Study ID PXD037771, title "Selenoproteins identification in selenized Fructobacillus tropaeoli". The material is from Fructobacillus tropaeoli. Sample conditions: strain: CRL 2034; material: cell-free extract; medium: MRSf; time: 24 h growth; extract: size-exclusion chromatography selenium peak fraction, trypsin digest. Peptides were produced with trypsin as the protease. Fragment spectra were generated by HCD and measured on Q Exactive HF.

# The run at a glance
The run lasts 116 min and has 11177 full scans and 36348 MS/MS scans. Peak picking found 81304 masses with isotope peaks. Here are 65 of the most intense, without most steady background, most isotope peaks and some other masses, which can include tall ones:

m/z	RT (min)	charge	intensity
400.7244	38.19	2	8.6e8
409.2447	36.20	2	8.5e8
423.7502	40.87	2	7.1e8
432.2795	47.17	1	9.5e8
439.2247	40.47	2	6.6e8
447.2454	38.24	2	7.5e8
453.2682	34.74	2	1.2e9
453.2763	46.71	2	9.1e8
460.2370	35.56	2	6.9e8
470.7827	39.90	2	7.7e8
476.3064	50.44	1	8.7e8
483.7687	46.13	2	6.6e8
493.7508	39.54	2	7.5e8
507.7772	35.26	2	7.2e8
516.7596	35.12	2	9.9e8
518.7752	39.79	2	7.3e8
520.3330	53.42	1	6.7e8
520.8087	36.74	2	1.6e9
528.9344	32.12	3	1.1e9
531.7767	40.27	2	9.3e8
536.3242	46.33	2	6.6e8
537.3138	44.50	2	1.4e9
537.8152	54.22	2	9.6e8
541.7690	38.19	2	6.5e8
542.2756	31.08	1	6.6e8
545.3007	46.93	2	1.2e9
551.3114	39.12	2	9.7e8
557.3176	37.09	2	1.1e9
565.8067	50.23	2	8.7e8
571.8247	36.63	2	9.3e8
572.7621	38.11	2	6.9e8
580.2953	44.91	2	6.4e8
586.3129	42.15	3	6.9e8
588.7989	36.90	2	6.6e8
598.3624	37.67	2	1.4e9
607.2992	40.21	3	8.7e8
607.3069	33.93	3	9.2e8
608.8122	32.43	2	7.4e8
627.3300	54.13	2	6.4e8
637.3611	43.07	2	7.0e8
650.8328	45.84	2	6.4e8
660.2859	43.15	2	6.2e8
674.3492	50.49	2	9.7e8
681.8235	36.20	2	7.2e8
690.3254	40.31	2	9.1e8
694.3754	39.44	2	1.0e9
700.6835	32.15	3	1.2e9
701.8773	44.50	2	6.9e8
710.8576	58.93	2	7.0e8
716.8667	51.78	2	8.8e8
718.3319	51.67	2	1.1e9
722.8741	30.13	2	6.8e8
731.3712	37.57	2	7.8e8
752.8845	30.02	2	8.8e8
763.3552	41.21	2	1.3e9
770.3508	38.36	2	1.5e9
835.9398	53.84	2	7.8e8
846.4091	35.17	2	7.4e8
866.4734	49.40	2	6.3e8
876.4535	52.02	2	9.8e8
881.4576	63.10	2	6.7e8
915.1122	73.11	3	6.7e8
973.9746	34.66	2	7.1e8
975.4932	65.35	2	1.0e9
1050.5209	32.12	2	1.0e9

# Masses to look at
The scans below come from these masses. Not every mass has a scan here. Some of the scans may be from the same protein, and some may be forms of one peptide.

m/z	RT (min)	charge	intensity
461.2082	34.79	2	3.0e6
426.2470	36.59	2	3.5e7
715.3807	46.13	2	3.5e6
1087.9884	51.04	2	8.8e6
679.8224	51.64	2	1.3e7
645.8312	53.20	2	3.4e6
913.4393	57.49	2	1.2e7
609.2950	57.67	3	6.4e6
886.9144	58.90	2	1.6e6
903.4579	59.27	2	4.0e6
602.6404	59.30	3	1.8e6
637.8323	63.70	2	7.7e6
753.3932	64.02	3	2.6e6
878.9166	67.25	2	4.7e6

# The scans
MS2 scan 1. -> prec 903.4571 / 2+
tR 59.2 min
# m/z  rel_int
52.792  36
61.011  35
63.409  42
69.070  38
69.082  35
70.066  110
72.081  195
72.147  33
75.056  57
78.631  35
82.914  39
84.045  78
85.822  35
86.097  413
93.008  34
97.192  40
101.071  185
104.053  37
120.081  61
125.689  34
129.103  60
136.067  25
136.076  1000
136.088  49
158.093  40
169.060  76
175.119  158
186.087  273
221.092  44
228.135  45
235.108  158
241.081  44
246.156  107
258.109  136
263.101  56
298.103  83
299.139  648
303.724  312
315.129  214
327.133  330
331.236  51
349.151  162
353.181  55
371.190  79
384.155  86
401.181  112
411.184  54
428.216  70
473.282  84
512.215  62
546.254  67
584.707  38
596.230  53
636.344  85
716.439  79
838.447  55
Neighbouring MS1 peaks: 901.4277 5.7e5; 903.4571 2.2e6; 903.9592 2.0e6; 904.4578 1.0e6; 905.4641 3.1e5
Candidates:
* YYGQELITTTYNLAR - 99%
Protein: site-specific DNA-methyltransferase (adenine-specific) (R53137_KAKDMLNK_01137, A0ABN9YXN4)
Peak labels:
* 84.045 = E-H2O immonium
* 86.097 = L/I immonium
* 101.071 = Q immonium
* 136.076 = Y immonium
* 158.093 = y1-NH3
* 175.119 = y1
* 186.087 = GQ internal
* 221.092 = YG internal
* 228.135 = NL internal
* 246.156 = y2
* 258.109 = QE internal
* 299.139 = a2
* 315.129 = GQE internal
* 327.133 = b2
* 349.151 = YGQ internal
* 353.181 = QEL-H2O internal
* 371.190 = QEL internal
* 384.155 = b3
* 428.216 = GQEL internal
* 473.282 = y4
* 512.215 = b4
* 636.344 = y5
* 838.447 = y7

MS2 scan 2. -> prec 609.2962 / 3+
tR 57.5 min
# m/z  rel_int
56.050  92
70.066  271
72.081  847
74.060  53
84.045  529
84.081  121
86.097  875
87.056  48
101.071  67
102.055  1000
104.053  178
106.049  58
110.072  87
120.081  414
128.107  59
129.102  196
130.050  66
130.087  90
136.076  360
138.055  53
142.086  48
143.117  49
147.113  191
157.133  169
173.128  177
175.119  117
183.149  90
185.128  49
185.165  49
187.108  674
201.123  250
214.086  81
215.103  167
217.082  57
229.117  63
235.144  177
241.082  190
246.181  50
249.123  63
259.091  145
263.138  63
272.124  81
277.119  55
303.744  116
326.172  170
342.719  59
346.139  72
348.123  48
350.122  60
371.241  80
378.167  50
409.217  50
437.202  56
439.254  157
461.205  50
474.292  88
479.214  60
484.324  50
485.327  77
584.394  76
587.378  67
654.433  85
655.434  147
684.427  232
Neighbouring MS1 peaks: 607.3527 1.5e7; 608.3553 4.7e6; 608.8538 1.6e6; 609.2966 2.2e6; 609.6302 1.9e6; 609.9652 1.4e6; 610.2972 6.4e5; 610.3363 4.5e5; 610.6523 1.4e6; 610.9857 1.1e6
Candidates:
* YVDTFEEEEPIDLVK - 99%
Protein: site-specific DNA-methyltransferase (adenine-specific) (R53137_KAKDMLNK_01137, A0ABN9YXN4)
Peak labels:
* 70.066 = P immonium
* 72.081 = V immonium
* 74.060 = y1 2+
* 84.045 = E-H2O immonium
* 84.081 = K-NH3 immonium
* 86.097 = L/I immonium
* 102.055 = E immonium
* 120.081 = F immonium
* 129.102 = y1-H2O
* 130.087 = y1-NH3
* 136.076 = Y immonium
* 147.113 = y1
* 235.144 = a2
* 246.181 = y2
* 263.138 = b2
* 326.172 = PID internal
* 342.719 = y6 2+
* 378.167 = b3
* 439.254 = PIDL internal
* 461.205 = b4-H2O
* 474.292 = y4
* 479.214 = b4
* 587.378 = y5
* 684.427 = y6

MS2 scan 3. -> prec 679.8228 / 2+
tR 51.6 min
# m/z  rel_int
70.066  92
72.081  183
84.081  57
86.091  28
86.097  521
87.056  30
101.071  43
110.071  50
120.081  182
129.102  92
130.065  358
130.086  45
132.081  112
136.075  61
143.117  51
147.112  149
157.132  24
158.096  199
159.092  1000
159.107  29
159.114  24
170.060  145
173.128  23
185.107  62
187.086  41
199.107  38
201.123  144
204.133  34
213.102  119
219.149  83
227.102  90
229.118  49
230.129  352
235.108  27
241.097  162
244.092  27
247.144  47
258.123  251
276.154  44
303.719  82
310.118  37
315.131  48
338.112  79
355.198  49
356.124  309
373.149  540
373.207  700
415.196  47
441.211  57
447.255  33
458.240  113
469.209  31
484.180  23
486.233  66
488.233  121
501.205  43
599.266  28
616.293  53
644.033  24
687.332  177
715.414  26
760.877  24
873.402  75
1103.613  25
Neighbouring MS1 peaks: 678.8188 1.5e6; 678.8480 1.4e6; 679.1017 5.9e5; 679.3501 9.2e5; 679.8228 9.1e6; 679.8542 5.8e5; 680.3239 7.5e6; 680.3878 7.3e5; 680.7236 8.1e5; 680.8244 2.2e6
Candidates:
* WADIWAQDPEK - 99%
Protein: site-specific DNA-methyltransferase (adenine-specific) (R53137_KAKDMLNK_01137, A0ABN9YXN4)
Peak labels:
* 70.066 = P immonium
* 84.081 = K-NH3 immonium
* 86.097 = L/I immonium
* 101.071 = Q immonium
* 129.102 = y1-H2O
* 130.086 = y1-NH3
* 147.112 = y1
* 159.092 = W immonium
* 199.107 = PE-CO internal
* 201.123 = DI-CO internal
* 227.102 = PE internal
* 229.118 = DI internal
* 230.129 = a2
* 244.092 = QD internal
* 258.123 = b2
* 276.154 = y2
* 315.131 = AQD internal
* 355.198 = y3-H2O
* 373.149 = b3
* 373.207 = y3
* 415.196 = DIW internal
* 458.240 = a4
* 486.233 = b4
* 488.233 = y4
* 501.205 = WAQD internal
* 599.266 = y5-NH3
* 616.293 = y5
* 687.332 = y6
* 873.402 = y7

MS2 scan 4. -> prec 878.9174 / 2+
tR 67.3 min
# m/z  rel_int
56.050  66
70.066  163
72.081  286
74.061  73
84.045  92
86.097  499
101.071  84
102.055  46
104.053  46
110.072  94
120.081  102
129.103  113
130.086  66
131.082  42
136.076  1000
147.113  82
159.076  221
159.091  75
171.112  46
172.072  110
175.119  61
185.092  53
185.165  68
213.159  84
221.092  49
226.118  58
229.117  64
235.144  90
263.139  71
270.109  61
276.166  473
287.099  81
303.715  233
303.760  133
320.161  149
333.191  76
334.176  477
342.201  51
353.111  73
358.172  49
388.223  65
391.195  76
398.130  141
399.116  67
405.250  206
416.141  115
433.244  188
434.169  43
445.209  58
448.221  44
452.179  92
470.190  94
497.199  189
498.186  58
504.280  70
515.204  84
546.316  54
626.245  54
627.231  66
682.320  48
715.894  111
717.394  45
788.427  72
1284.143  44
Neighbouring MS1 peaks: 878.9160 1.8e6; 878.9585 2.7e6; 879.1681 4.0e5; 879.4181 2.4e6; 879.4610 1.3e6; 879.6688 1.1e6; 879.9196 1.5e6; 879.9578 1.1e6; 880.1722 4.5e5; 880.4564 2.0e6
Candidates:
* LGYVIEPGDMFSDWK - 99%
Protein: site-specific DNA-methyltransferase (adenine-specific) (R53137_KAKDMLNK_01137, A0ABN9YXN4)
Peak labels:
* 70.066 = P immonium
* 72.081 = V immonium
* 84.045 = E-H2O immonium
* 86.097 = L/I immonium
* 102.055 = E immonium
* 104.053 = M immonium
* 120.081 = F immonium
* 129.103 = y1-H2O
* 130.086 = y1-NH3
* 136.076 = Y immonium
* 147.113 = y1
* 159.091 = W immonium
* 171.112 = b2
* 185.165 = VI-CO internal
* 213.159 = VI internal
* 221.092 = GY internal
* 235.144 = YV-CO internal
* 263.139 = YV internal
* 270.109 = PGD internal
* 320.161 = GYV internal
* 333.191 = y2
* 334.176 = b3
* 342.201 = VIE internal
* 405.250 = a4
* 433.244 = b4
* 448.221 = y3
* 682.320 = y5
Further peaks fit a co-eluting peptide: EDGNVELVIANVIDTR, charge 2, m/z 878.96; its peaks: y1 175.119, y2 276.166, y3 391.195, b4 416.141, y4 504.280, y7 788.427

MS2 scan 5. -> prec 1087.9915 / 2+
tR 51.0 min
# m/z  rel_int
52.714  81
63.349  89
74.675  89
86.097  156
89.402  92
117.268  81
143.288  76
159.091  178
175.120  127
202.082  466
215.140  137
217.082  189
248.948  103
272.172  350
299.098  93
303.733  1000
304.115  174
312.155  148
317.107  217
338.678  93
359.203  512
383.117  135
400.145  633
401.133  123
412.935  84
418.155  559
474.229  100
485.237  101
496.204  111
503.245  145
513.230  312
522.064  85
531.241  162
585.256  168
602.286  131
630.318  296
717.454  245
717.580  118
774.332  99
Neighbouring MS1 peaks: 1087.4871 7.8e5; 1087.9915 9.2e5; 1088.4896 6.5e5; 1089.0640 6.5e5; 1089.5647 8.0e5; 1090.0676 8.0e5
Candidates:
* NSDTLAGDWPDGTVDGVDSPR isolated at M+1 - 99%
Protein: site-specific DNA-methyltransferase (adenine-specific) (R53137_KAKDMLNK_01137, A0ABN9YXN4)
Peak labels:
* 86.097 = L/I immonium
* 159.091 = W immonium
* 175.120 = y1
* 202.082 = b2
* 215.140 = TL internal
* 217.082 = DT internal
* 272.172 = y2
* 299.098 = b3-H2O
* 304.115 = SDT internal
* 317.107 = b3
* 359.203 = y3
* 400.145 = b4-H2O
* 401.133 = b4-NH3
* 418.155 = b4
* 474.229 = y4
* 503.245 = a5
* 513.230 = b5-H2O
* 531.241 = b5
* 585.256 = b6-NH3
* 602.286 = b6
* 630.318 = y6
* 774.332 = b8

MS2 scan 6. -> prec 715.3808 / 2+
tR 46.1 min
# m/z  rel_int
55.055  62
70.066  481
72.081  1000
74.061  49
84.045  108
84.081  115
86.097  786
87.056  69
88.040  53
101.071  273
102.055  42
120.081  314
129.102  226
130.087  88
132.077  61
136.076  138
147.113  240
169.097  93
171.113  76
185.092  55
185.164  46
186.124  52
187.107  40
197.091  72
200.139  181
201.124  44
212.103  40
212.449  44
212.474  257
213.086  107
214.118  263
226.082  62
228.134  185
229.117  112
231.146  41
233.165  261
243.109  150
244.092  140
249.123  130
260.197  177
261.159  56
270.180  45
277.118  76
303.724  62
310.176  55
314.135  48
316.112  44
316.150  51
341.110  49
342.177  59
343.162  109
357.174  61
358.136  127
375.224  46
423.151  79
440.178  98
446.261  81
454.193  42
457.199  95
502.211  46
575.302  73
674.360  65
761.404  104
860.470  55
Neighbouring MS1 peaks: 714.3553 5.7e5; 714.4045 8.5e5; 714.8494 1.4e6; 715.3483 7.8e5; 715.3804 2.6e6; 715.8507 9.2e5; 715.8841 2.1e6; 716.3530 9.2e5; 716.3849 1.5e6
Candidates:
* VNQDIVSVEADIK - 99%
Protein: site-specific DNA-methyltransferase (adenine-specific) (R53137_KAKDMLNK_01137, A0ABN9YXN4)
Peak labels:
* 72.081 = V immonium
* 84.045 = E-H2O immonium
* 84.081 = K-NH3 immonium
* 86.097 = L/I immonium
* 87.056 = N immonium
* 88.040 = D immonium
* 101.071 = Q immonium
* 102.055 = E immonium
* 129.102 = y1-H2O
* 130.087 = y1-NH3
* 147.113 = y1
* 169.097 = VS-H2O internal
* 186.124 = a2
* 187.107 = VS internal
* 197.091 = b2-NH3
* 201.124 = DI-CO internal
* 214.118 = b2
* 229.117 = DI internal
* 243.109 = NQ internal
* 244.092 = QD internal
* 260.197 = y2
* 316.112 = EAD internal
* 316.150 = SVE internal
* 342.177 = b3
* 357.174 = QDI internal
* 358.136 = NQD internal
* 375.224 = y3
* 440.178 = b4-NH3
* 446.261 = y4
* 457.199 = b4
* 575.302 = y5
* 761.404 = y7
* 860.470 = y8

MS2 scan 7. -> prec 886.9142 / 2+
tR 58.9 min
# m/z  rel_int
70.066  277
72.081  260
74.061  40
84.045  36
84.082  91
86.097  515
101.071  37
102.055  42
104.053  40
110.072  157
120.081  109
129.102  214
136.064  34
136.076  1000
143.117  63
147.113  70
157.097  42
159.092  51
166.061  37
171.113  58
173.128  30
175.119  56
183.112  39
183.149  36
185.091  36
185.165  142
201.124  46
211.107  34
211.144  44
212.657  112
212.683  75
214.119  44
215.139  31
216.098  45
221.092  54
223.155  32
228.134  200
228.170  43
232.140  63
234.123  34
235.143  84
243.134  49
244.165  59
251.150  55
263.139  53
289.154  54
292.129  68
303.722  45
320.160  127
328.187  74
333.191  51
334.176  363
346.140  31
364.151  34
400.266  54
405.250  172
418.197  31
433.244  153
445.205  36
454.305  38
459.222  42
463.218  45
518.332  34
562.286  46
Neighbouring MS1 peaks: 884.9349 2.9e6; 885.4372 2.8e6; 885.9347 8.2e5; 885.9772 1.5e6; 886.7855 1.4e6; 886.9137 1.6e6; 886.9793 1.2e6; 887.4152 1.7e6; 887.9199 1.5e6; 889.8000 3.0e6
Compared with scan 4, this peptide measures about 15.99 Da heavier. The peaks in common include that scan's b2, b3, b4, y1 and y2.
Candidates:
* LGYVIEPGDM(ox)FSDWK - 90%
Protein: site-specific DNA-methyltransferase (adenine-specific) (R53137_KAKDMLNK_01137, A0ABN9YXN4)
Peak labels:
* 70.066 = P immonium
* 72.081 = V immonium
* 84.045 = E-H2O immonium
* 84.082 = K-NH3 immonium
* 86.097 = L/I immonium
* 102.055 = E immonium
* 104.053 = M immonium
* 120.081 = F immonium
* 129.102 = y1-H2O
* 136.076 = Y immonium
* 143.117 = a2
* 147.113 = y1
* 159.092 = W immonium
* 171.113 = b2
* 215.139 = IE-CO internal
* 221.092 = GY internal
* 235.143 = YV-CO internal
* 243.134 = IE internal
* 263.139 = YV internal
* 320.160 = GYV internal
* 333.191 = y2
* 334.176 = b3
* 405.250 = a4
* 433.244 = b4

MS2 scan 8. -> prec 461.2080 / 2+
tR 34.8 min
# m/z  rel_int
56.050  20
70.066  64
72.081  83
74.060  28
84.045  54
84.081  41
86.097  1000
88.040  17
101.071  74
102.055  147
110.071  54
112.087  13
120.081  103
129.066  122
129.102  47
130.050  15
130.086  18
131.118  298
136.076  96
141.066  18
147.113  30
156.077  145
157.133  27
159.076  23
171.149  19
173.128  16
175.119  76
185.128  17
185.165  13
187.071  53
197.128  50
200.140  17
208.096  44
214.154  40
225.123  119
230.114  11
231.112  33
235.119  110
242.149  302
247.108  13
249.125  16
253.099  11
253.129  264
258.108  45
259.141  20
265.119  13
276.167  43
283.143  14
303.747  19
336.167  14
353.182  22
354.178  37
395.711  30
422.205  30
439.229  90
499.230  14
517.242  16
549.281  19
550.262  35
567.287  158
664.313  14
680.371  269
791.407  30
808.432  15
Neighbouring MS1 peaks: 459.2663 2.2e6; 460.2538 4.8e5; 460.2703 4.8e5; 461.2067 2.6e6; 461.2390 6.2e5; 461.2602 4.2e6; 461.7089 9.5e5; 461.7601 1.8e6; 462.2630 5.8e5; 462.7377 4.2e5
Candidates:
* AGEFYTPH - 99%
Protein: site-specific DNA-methyltransferase (adenine-specific) (R53137_KAKDMLNK_01137, A0ABN9YXN4)
Peak labels:
* 70.066 = P immonium
* 74.060 = T immonium
* 84.045 = E-H2O immonium
* 101.071 = a2
* 102.055 = E immonium
* 110.071 = H immonium
* 120.081 = F immonium
* 129.066 = b2
* 136.076 = Y immonium
* 156.077 = y1
* 230.114 = a3
* 235.119 = y2-H2O
* 253.129 = y2
* 258.108 = b3
* 336.167 = y3-H2O
* 354.178 = y3
* 499.230 = y4-H2O
* 517.242 = y4
* 664.313 = y5

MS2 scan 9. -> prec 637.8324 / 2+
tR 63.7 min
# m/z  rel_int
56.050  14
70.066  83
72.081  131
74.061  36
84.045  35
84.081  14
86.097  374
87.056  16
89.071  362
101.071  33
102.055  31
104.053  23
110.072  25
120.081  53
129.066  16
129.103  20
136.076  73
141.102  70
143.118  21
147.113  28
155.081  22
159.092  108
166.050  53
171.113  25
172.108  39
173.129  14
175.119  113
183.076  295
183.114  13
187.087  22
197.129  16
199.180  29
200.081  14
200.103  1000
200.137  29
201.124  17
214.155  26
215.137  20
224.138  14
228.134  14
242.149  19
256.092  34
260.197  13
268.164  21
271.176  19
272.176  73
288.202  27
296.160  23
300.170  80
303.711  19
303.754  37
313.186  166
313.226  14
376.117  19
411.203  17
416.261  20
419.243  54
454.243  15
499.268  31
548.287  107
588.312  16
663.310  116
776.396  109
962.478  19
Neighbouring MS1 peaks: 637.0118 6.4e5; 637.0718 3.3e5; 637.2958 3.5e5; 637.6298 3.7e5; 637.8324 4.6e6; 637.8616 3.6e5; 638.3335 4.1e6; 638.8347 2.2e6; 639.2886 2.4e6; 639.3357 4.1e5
Candidates:
* AQLWLDEMLR - 99%
Protein: site-specific DNA-methyltransferase (adenine-specific) (R53137_KAKDMLNK_01137, A0ABN9YXN4)
Peak labels:
* 84.045 = E-H2O immonium
* 86.097 = L/I immonium
* 101.071 = Q immonium
* 102.055 = E immonium
* 104.053 = M immonium
* 159.092 = W immonium
* 172.108 = a2
* 175.119 = y1
* 183.076 = b2-NH3
* 200.103 = b2
* 214.155 = QL-CO internal
* 242.149 = QL internal
* 271.176 = y2-NH3
* 272.176 = LW-CO internal
* 288.202 = y2
* 296.160 = b3-NH3
* 300.170 = LW internal
* 313.186 = b3
* 376.117 = DEM internal
* 419.243 = y3
* 499.268 = b4
* 548.287 = y4
* 663.310 = y5
* 776.396 = y6
* 962.478 = y7

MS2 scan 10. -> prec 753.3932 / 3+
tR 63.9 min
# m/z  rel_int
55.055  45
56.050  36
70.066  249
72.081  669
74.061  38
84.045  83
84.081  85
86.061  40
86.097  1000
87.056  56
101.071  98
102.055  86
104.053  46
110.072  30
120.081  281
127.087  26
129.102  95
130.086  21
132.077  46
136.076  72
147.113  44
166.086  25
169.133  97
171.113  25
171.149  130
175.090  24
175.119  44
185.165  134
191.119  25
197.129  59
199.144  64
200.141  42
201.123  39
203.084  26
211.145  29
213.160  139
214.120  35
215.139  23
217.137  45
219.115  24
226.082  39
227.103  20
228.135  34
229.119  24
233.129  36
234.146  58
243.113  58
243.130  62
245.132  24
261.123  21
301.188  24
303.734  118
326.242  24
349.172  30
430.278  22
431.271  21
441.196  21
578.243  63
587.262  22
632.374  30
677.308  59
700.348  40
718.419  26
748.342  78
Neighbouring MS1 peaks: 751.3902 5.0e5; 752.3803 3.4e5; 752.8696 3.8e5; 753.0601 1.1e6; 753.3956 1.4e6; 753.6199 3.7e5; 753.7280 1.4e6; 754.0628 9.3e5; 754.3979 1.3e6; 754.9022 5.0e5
Candidates:
* KEEAELLELVNQLAVNDDSK isolated at M+1 - 45%
Protein: site-specific DNA-methyltransferase (adenine-specific) (R53137_KAKDMLNK_01137, A0ABN9YXN4), if the peptide is right
Peak labels:
* 72.081 = V immonium
* 74.061 = y1 2+
* 84.045 = E-H2O immonium
* 84.081 = K-NH3 immonium
* 86.097 = L/I immonium
* 87.056 = N immonium
* 101.071 = Q immonium
* 102.055 = E immonium
* 129.102 = y1-H2O
* 130.086 = y1-NH3
* 147.113 = y1
* 166.086 = y3-H2O 2+
* 171.113 = AV internal
* 175.090 = y3 2+
* 185.165 = LV-CO internal
* 213.160 = LV internal
* 214.120 = VN internal
* 234.146 = y2
* 349.172 = y3
* 441.196 = b4-NH3
* 578.243 = y5
* 587.262 = b5
* 677.308 = y6
* 700.348 = b6
* 748.342 = y7

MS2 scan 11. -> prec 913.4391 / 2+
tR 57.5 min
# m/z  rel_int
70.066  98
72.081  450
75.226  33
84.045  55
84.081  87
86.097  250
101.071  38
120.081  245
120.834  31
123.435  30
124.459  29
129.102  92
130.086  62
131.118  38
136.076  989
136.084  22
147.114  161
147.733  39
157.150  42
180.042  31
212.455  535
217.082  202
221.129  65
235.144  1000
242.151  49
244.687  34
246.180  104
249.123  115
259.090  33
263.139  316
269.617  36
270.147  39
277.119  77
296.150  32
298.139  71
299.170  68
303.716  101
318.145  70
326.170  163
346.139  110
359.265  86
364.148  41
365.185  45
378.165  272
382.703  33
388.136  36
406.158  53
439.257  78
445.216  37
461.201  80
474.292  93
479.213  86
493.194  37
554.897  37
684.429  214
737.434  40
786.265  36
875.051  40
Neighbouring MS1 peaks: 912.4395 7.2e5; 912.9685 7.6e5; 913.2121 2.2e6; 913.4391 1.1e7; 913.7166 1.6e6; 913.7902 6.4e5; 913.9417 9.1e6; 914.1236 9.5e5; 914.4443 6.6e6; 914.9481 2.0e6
Same neutral mass as scan 2, at another charge and at about the same time. The peaks in common include scan 2's b2, b3, b4, y1, y2, y4 and y6.
Candidates:
* YVDTFEEEEPIDLVK - 99%
Protein: site-specific DNA-methyltransferase (adenine-specific) (R53137_KAKDMLNK_01137, A0ABN9YXN4)
Peak labels:
* 70.066 = P immonium
* 72.081 = V immonium
* 84.045 = E-H2O immonium
* 84.081 = K-NH3 immonium
* 86.097 = L/I immonium
* 120.081 = F immonium
* 129.102 = y1-H2O
* 130.086 = y1-NH3
* 136.076 = Y immonium
* 147.114 = y1
* 217.082 = DT internal
* 221.129 = TF-CO internal
* 235.144 = a2
* 246.180 = y2
* 249.123 = TF internal
* 259.090 = EE internal
* 263.139 = b2
* 277.119 = FE internal
* 326.170 = PID internal
* 346.139 = DTF-H2O internal
* 359.265 = y3
* 364.148 = DTF internal
* 378.165 = b3
* 388.136 = EEE internal
* 406.158 = FEE internal
* 439.257 = PIDL internal
* 461.201 = b4-H2O
* 474.292 = y4
* 479.213 = b4
* 493.194 = DTFE internal
* 684.429 = y6

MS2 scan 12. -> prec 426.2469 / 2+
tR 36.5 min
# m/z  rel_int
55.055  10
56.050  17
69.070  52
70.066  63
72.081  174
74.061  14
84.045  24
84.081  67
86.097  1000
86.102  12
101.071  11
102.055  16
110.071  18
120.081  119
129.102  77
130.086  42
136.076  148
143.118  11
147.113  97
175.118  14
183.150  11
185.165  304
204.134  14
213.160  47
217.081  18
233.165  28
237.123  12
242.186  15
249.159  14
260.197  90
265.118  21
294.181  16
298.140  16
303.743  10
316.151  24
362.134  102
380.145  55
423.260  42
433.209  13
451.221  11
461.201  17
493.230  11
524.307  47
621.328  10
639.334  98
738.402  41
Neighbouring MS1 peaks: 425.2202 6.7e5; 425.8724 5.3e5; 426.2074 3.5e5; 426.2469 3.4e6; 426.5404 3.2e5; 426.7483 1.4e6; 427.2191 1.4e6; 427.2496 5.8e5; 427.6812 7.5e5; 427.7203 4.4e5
Candidates:
* IVDTYLK - 99%
Protein: site-specific DNA-methyltransferase (adenine-specific) (R53137_KAKDMLNK_01137, A0ABN9YXN4)
Peak labels:
* 72.081 = V immonium
* 74.061 = T immonium
* 84.081 = K-NH3 immonium
* 86.097 = L/I immonium
* 129.102 = y1-H2O
* 130.086 = y1-NH3
* 136.076 = Y immonium
* 147.113 = y1
* 185.165 = a2
* 213.160 = b2
* 217.081 = DT internal
* 237.123 = TY-CO internal
* 242.186 = y2-H2O
* 260.197 = y2
* 265.118 = TY internal
* 298.140 = VDT-H2O internal
* 316.151 = VDT internal
* 362.134 = DTY-H2O internal
* 380.145 = DTY internal
* 423.260 = y3
* 493.230 = DTYL internal
* 524.307 = y4
* 621.328 = y5-H2O
* 639.334 = y5
* 738.402 = y6

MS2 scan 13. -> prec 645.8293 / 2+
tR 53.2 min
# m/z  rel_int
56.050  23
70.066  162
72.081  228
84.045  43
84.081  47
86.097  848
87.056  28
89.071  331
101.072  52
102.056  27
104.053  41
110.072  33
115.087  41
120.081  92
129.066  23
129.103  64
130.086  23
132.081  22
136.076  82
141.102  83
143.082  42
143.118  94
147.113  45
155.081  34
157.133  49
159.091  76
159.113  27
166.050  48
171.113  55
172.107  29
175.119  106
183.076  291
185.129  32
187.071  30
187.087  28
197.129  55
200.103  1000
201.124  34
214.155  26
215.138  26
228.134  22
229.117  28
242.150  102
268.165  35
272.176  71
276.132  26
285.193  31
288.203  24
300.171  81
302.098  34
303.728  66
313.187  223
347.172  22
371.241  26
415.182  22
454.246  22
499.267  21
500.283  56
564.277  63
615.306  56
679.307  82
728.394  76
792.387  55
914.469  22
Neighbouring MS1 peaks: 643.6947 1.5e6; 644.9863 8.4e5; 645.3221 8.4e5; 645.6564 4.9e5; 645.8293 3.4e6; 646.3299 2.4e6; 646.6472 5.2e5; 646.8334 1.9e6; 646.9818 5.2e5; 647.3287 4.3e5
Against scan 9, the neutral mass is about 15.99 Da heavier. Recurring here: scan 9's b2, b3, b4, y1 and y2. Moved by the same mass: that scan's y4 to 564.277, y5 to 679.307, y6 to 792.387.
Candidates:
* AQLWLDEM(ox)LR - 99%
Protein: site-specific DNA-methyltransferase (adenine-specific) (R53137_KAKDMLNK_01137, A0ABN9YXN4)
Peak labels:
* 84.045 = E-H2O immonium
* 86.097 = L/I immonium
* 101.072 = Q immonium
* 102.056 = E immonium
* 104.053 = M immonium
* 159.091 = W immonium
* 172.107 = a2
* 175.119 = y1
* 183.076 = b2-NH3
* 200.103 = b2
* 201.124 = LD-CO internal
* 214.155 = QL-CO internal
* 229.117 = LD internal
* 242.150 = QL internal
* 272.176 = LW-CO internal
* 285.193 = a3
* 288.203 = y2
* 300.171 = LW internal
* 313.187 = b3
* 371.241 = y3-CH4SO
* 499.267 = b4
* 500.283 = y4-CH4SO
* 564.277 = y4
* 615.306 = y5-CH4SO
* 679.307 = y5
* 728.394 = y6-CH4SO
* 792.387 = y6
* 914.469 = y7-CH4SO

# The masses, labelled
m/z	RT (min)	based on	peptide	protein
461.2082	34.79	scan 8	AGEFYTPH	site-specific DNA-methyltransferase (adenine-specific) (A0ABN9YXN4)
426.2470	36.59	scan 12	IVDTYLK	site-specific DNA-methyltransferase (adenine-specific) (A0ABN9YXN4)
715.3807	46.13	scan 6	VNQDIVSVEADIK	site-specific DNA-methyltransferase (adenine-specific) (A0ABN9YXN4)
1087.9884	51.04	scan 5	NSDTLAGDWPDGTVDGVDSPR isolated at M+1	site-specific DNA-methyltransferase (adenine-specific) (A0ABN9YXN4)
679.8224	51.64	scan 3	WADIWAQDPEK	site-specific DNA-methyltransferase (adenine-specific) (A0ABN9YXN4)
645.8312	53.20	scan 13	AQLWLDEM(ox)LR	site-specific DNA-methyltransferase (adenine-specific) (A0ABN9YXN4)
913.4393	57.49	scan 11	YVDTFEEEEPIDLVK	site-specific DNA-methyltransferase (adenine-specific) (A0ABN9YXN4)
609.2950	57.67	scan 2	YVDTFEEEEPIDLVK	site-specific DNA-methyltransferase (adenine-specific) (A0ABN9YXN4)
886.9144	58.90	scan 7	LGYVIEPGDM(ox)FSDWK	site-specific DNA-methyltransferase (adenine-specific) (A0ABN9YXN4)
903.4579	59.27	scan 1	YYGQELITTTYNLAR	site-specific DNA-methyltransferase (adenine-specific) (A0ABN9YXN4)
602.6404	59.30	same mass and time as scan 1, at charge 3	YYGQELITTTYNLAR	site-specific DNA-methyltransferase (adenine-specific) (A0ABN9YXN4)
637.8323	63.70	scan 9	AQLWLDEMLR	site-specific DNA-methyltransferase (adenine-specific) (A0ABN9YXN4)
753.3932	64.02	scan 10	KEEAELLELVNQLAVNDDSK isolated at M+1 (only a guess)	site-specific DNA-methyltransferase (adenine-specific) (A0ABN9YXN4), if the peptide is right
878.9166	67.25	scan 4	LGYVIEPGDMFSDWK	site-specific DNA-methyltransferase (adenine-specific) (A0ABN9YXN4)

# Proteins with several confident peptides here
- Scans 1, 2, 3, 4, 5, 6, 7, 8, 9, 11, 12 and 13: 9 peptides of site-specific DNA-methyltransferase (adenine-specific) (R53137_KAKDMLNK_01137, A0ABN9YXN4). These scans cover residues 44-53, 57-67, 76-90, 185-192, 243-257, 274-294, 434-440 and 468-495 of its 531 residues. Scan 10 may belong here too.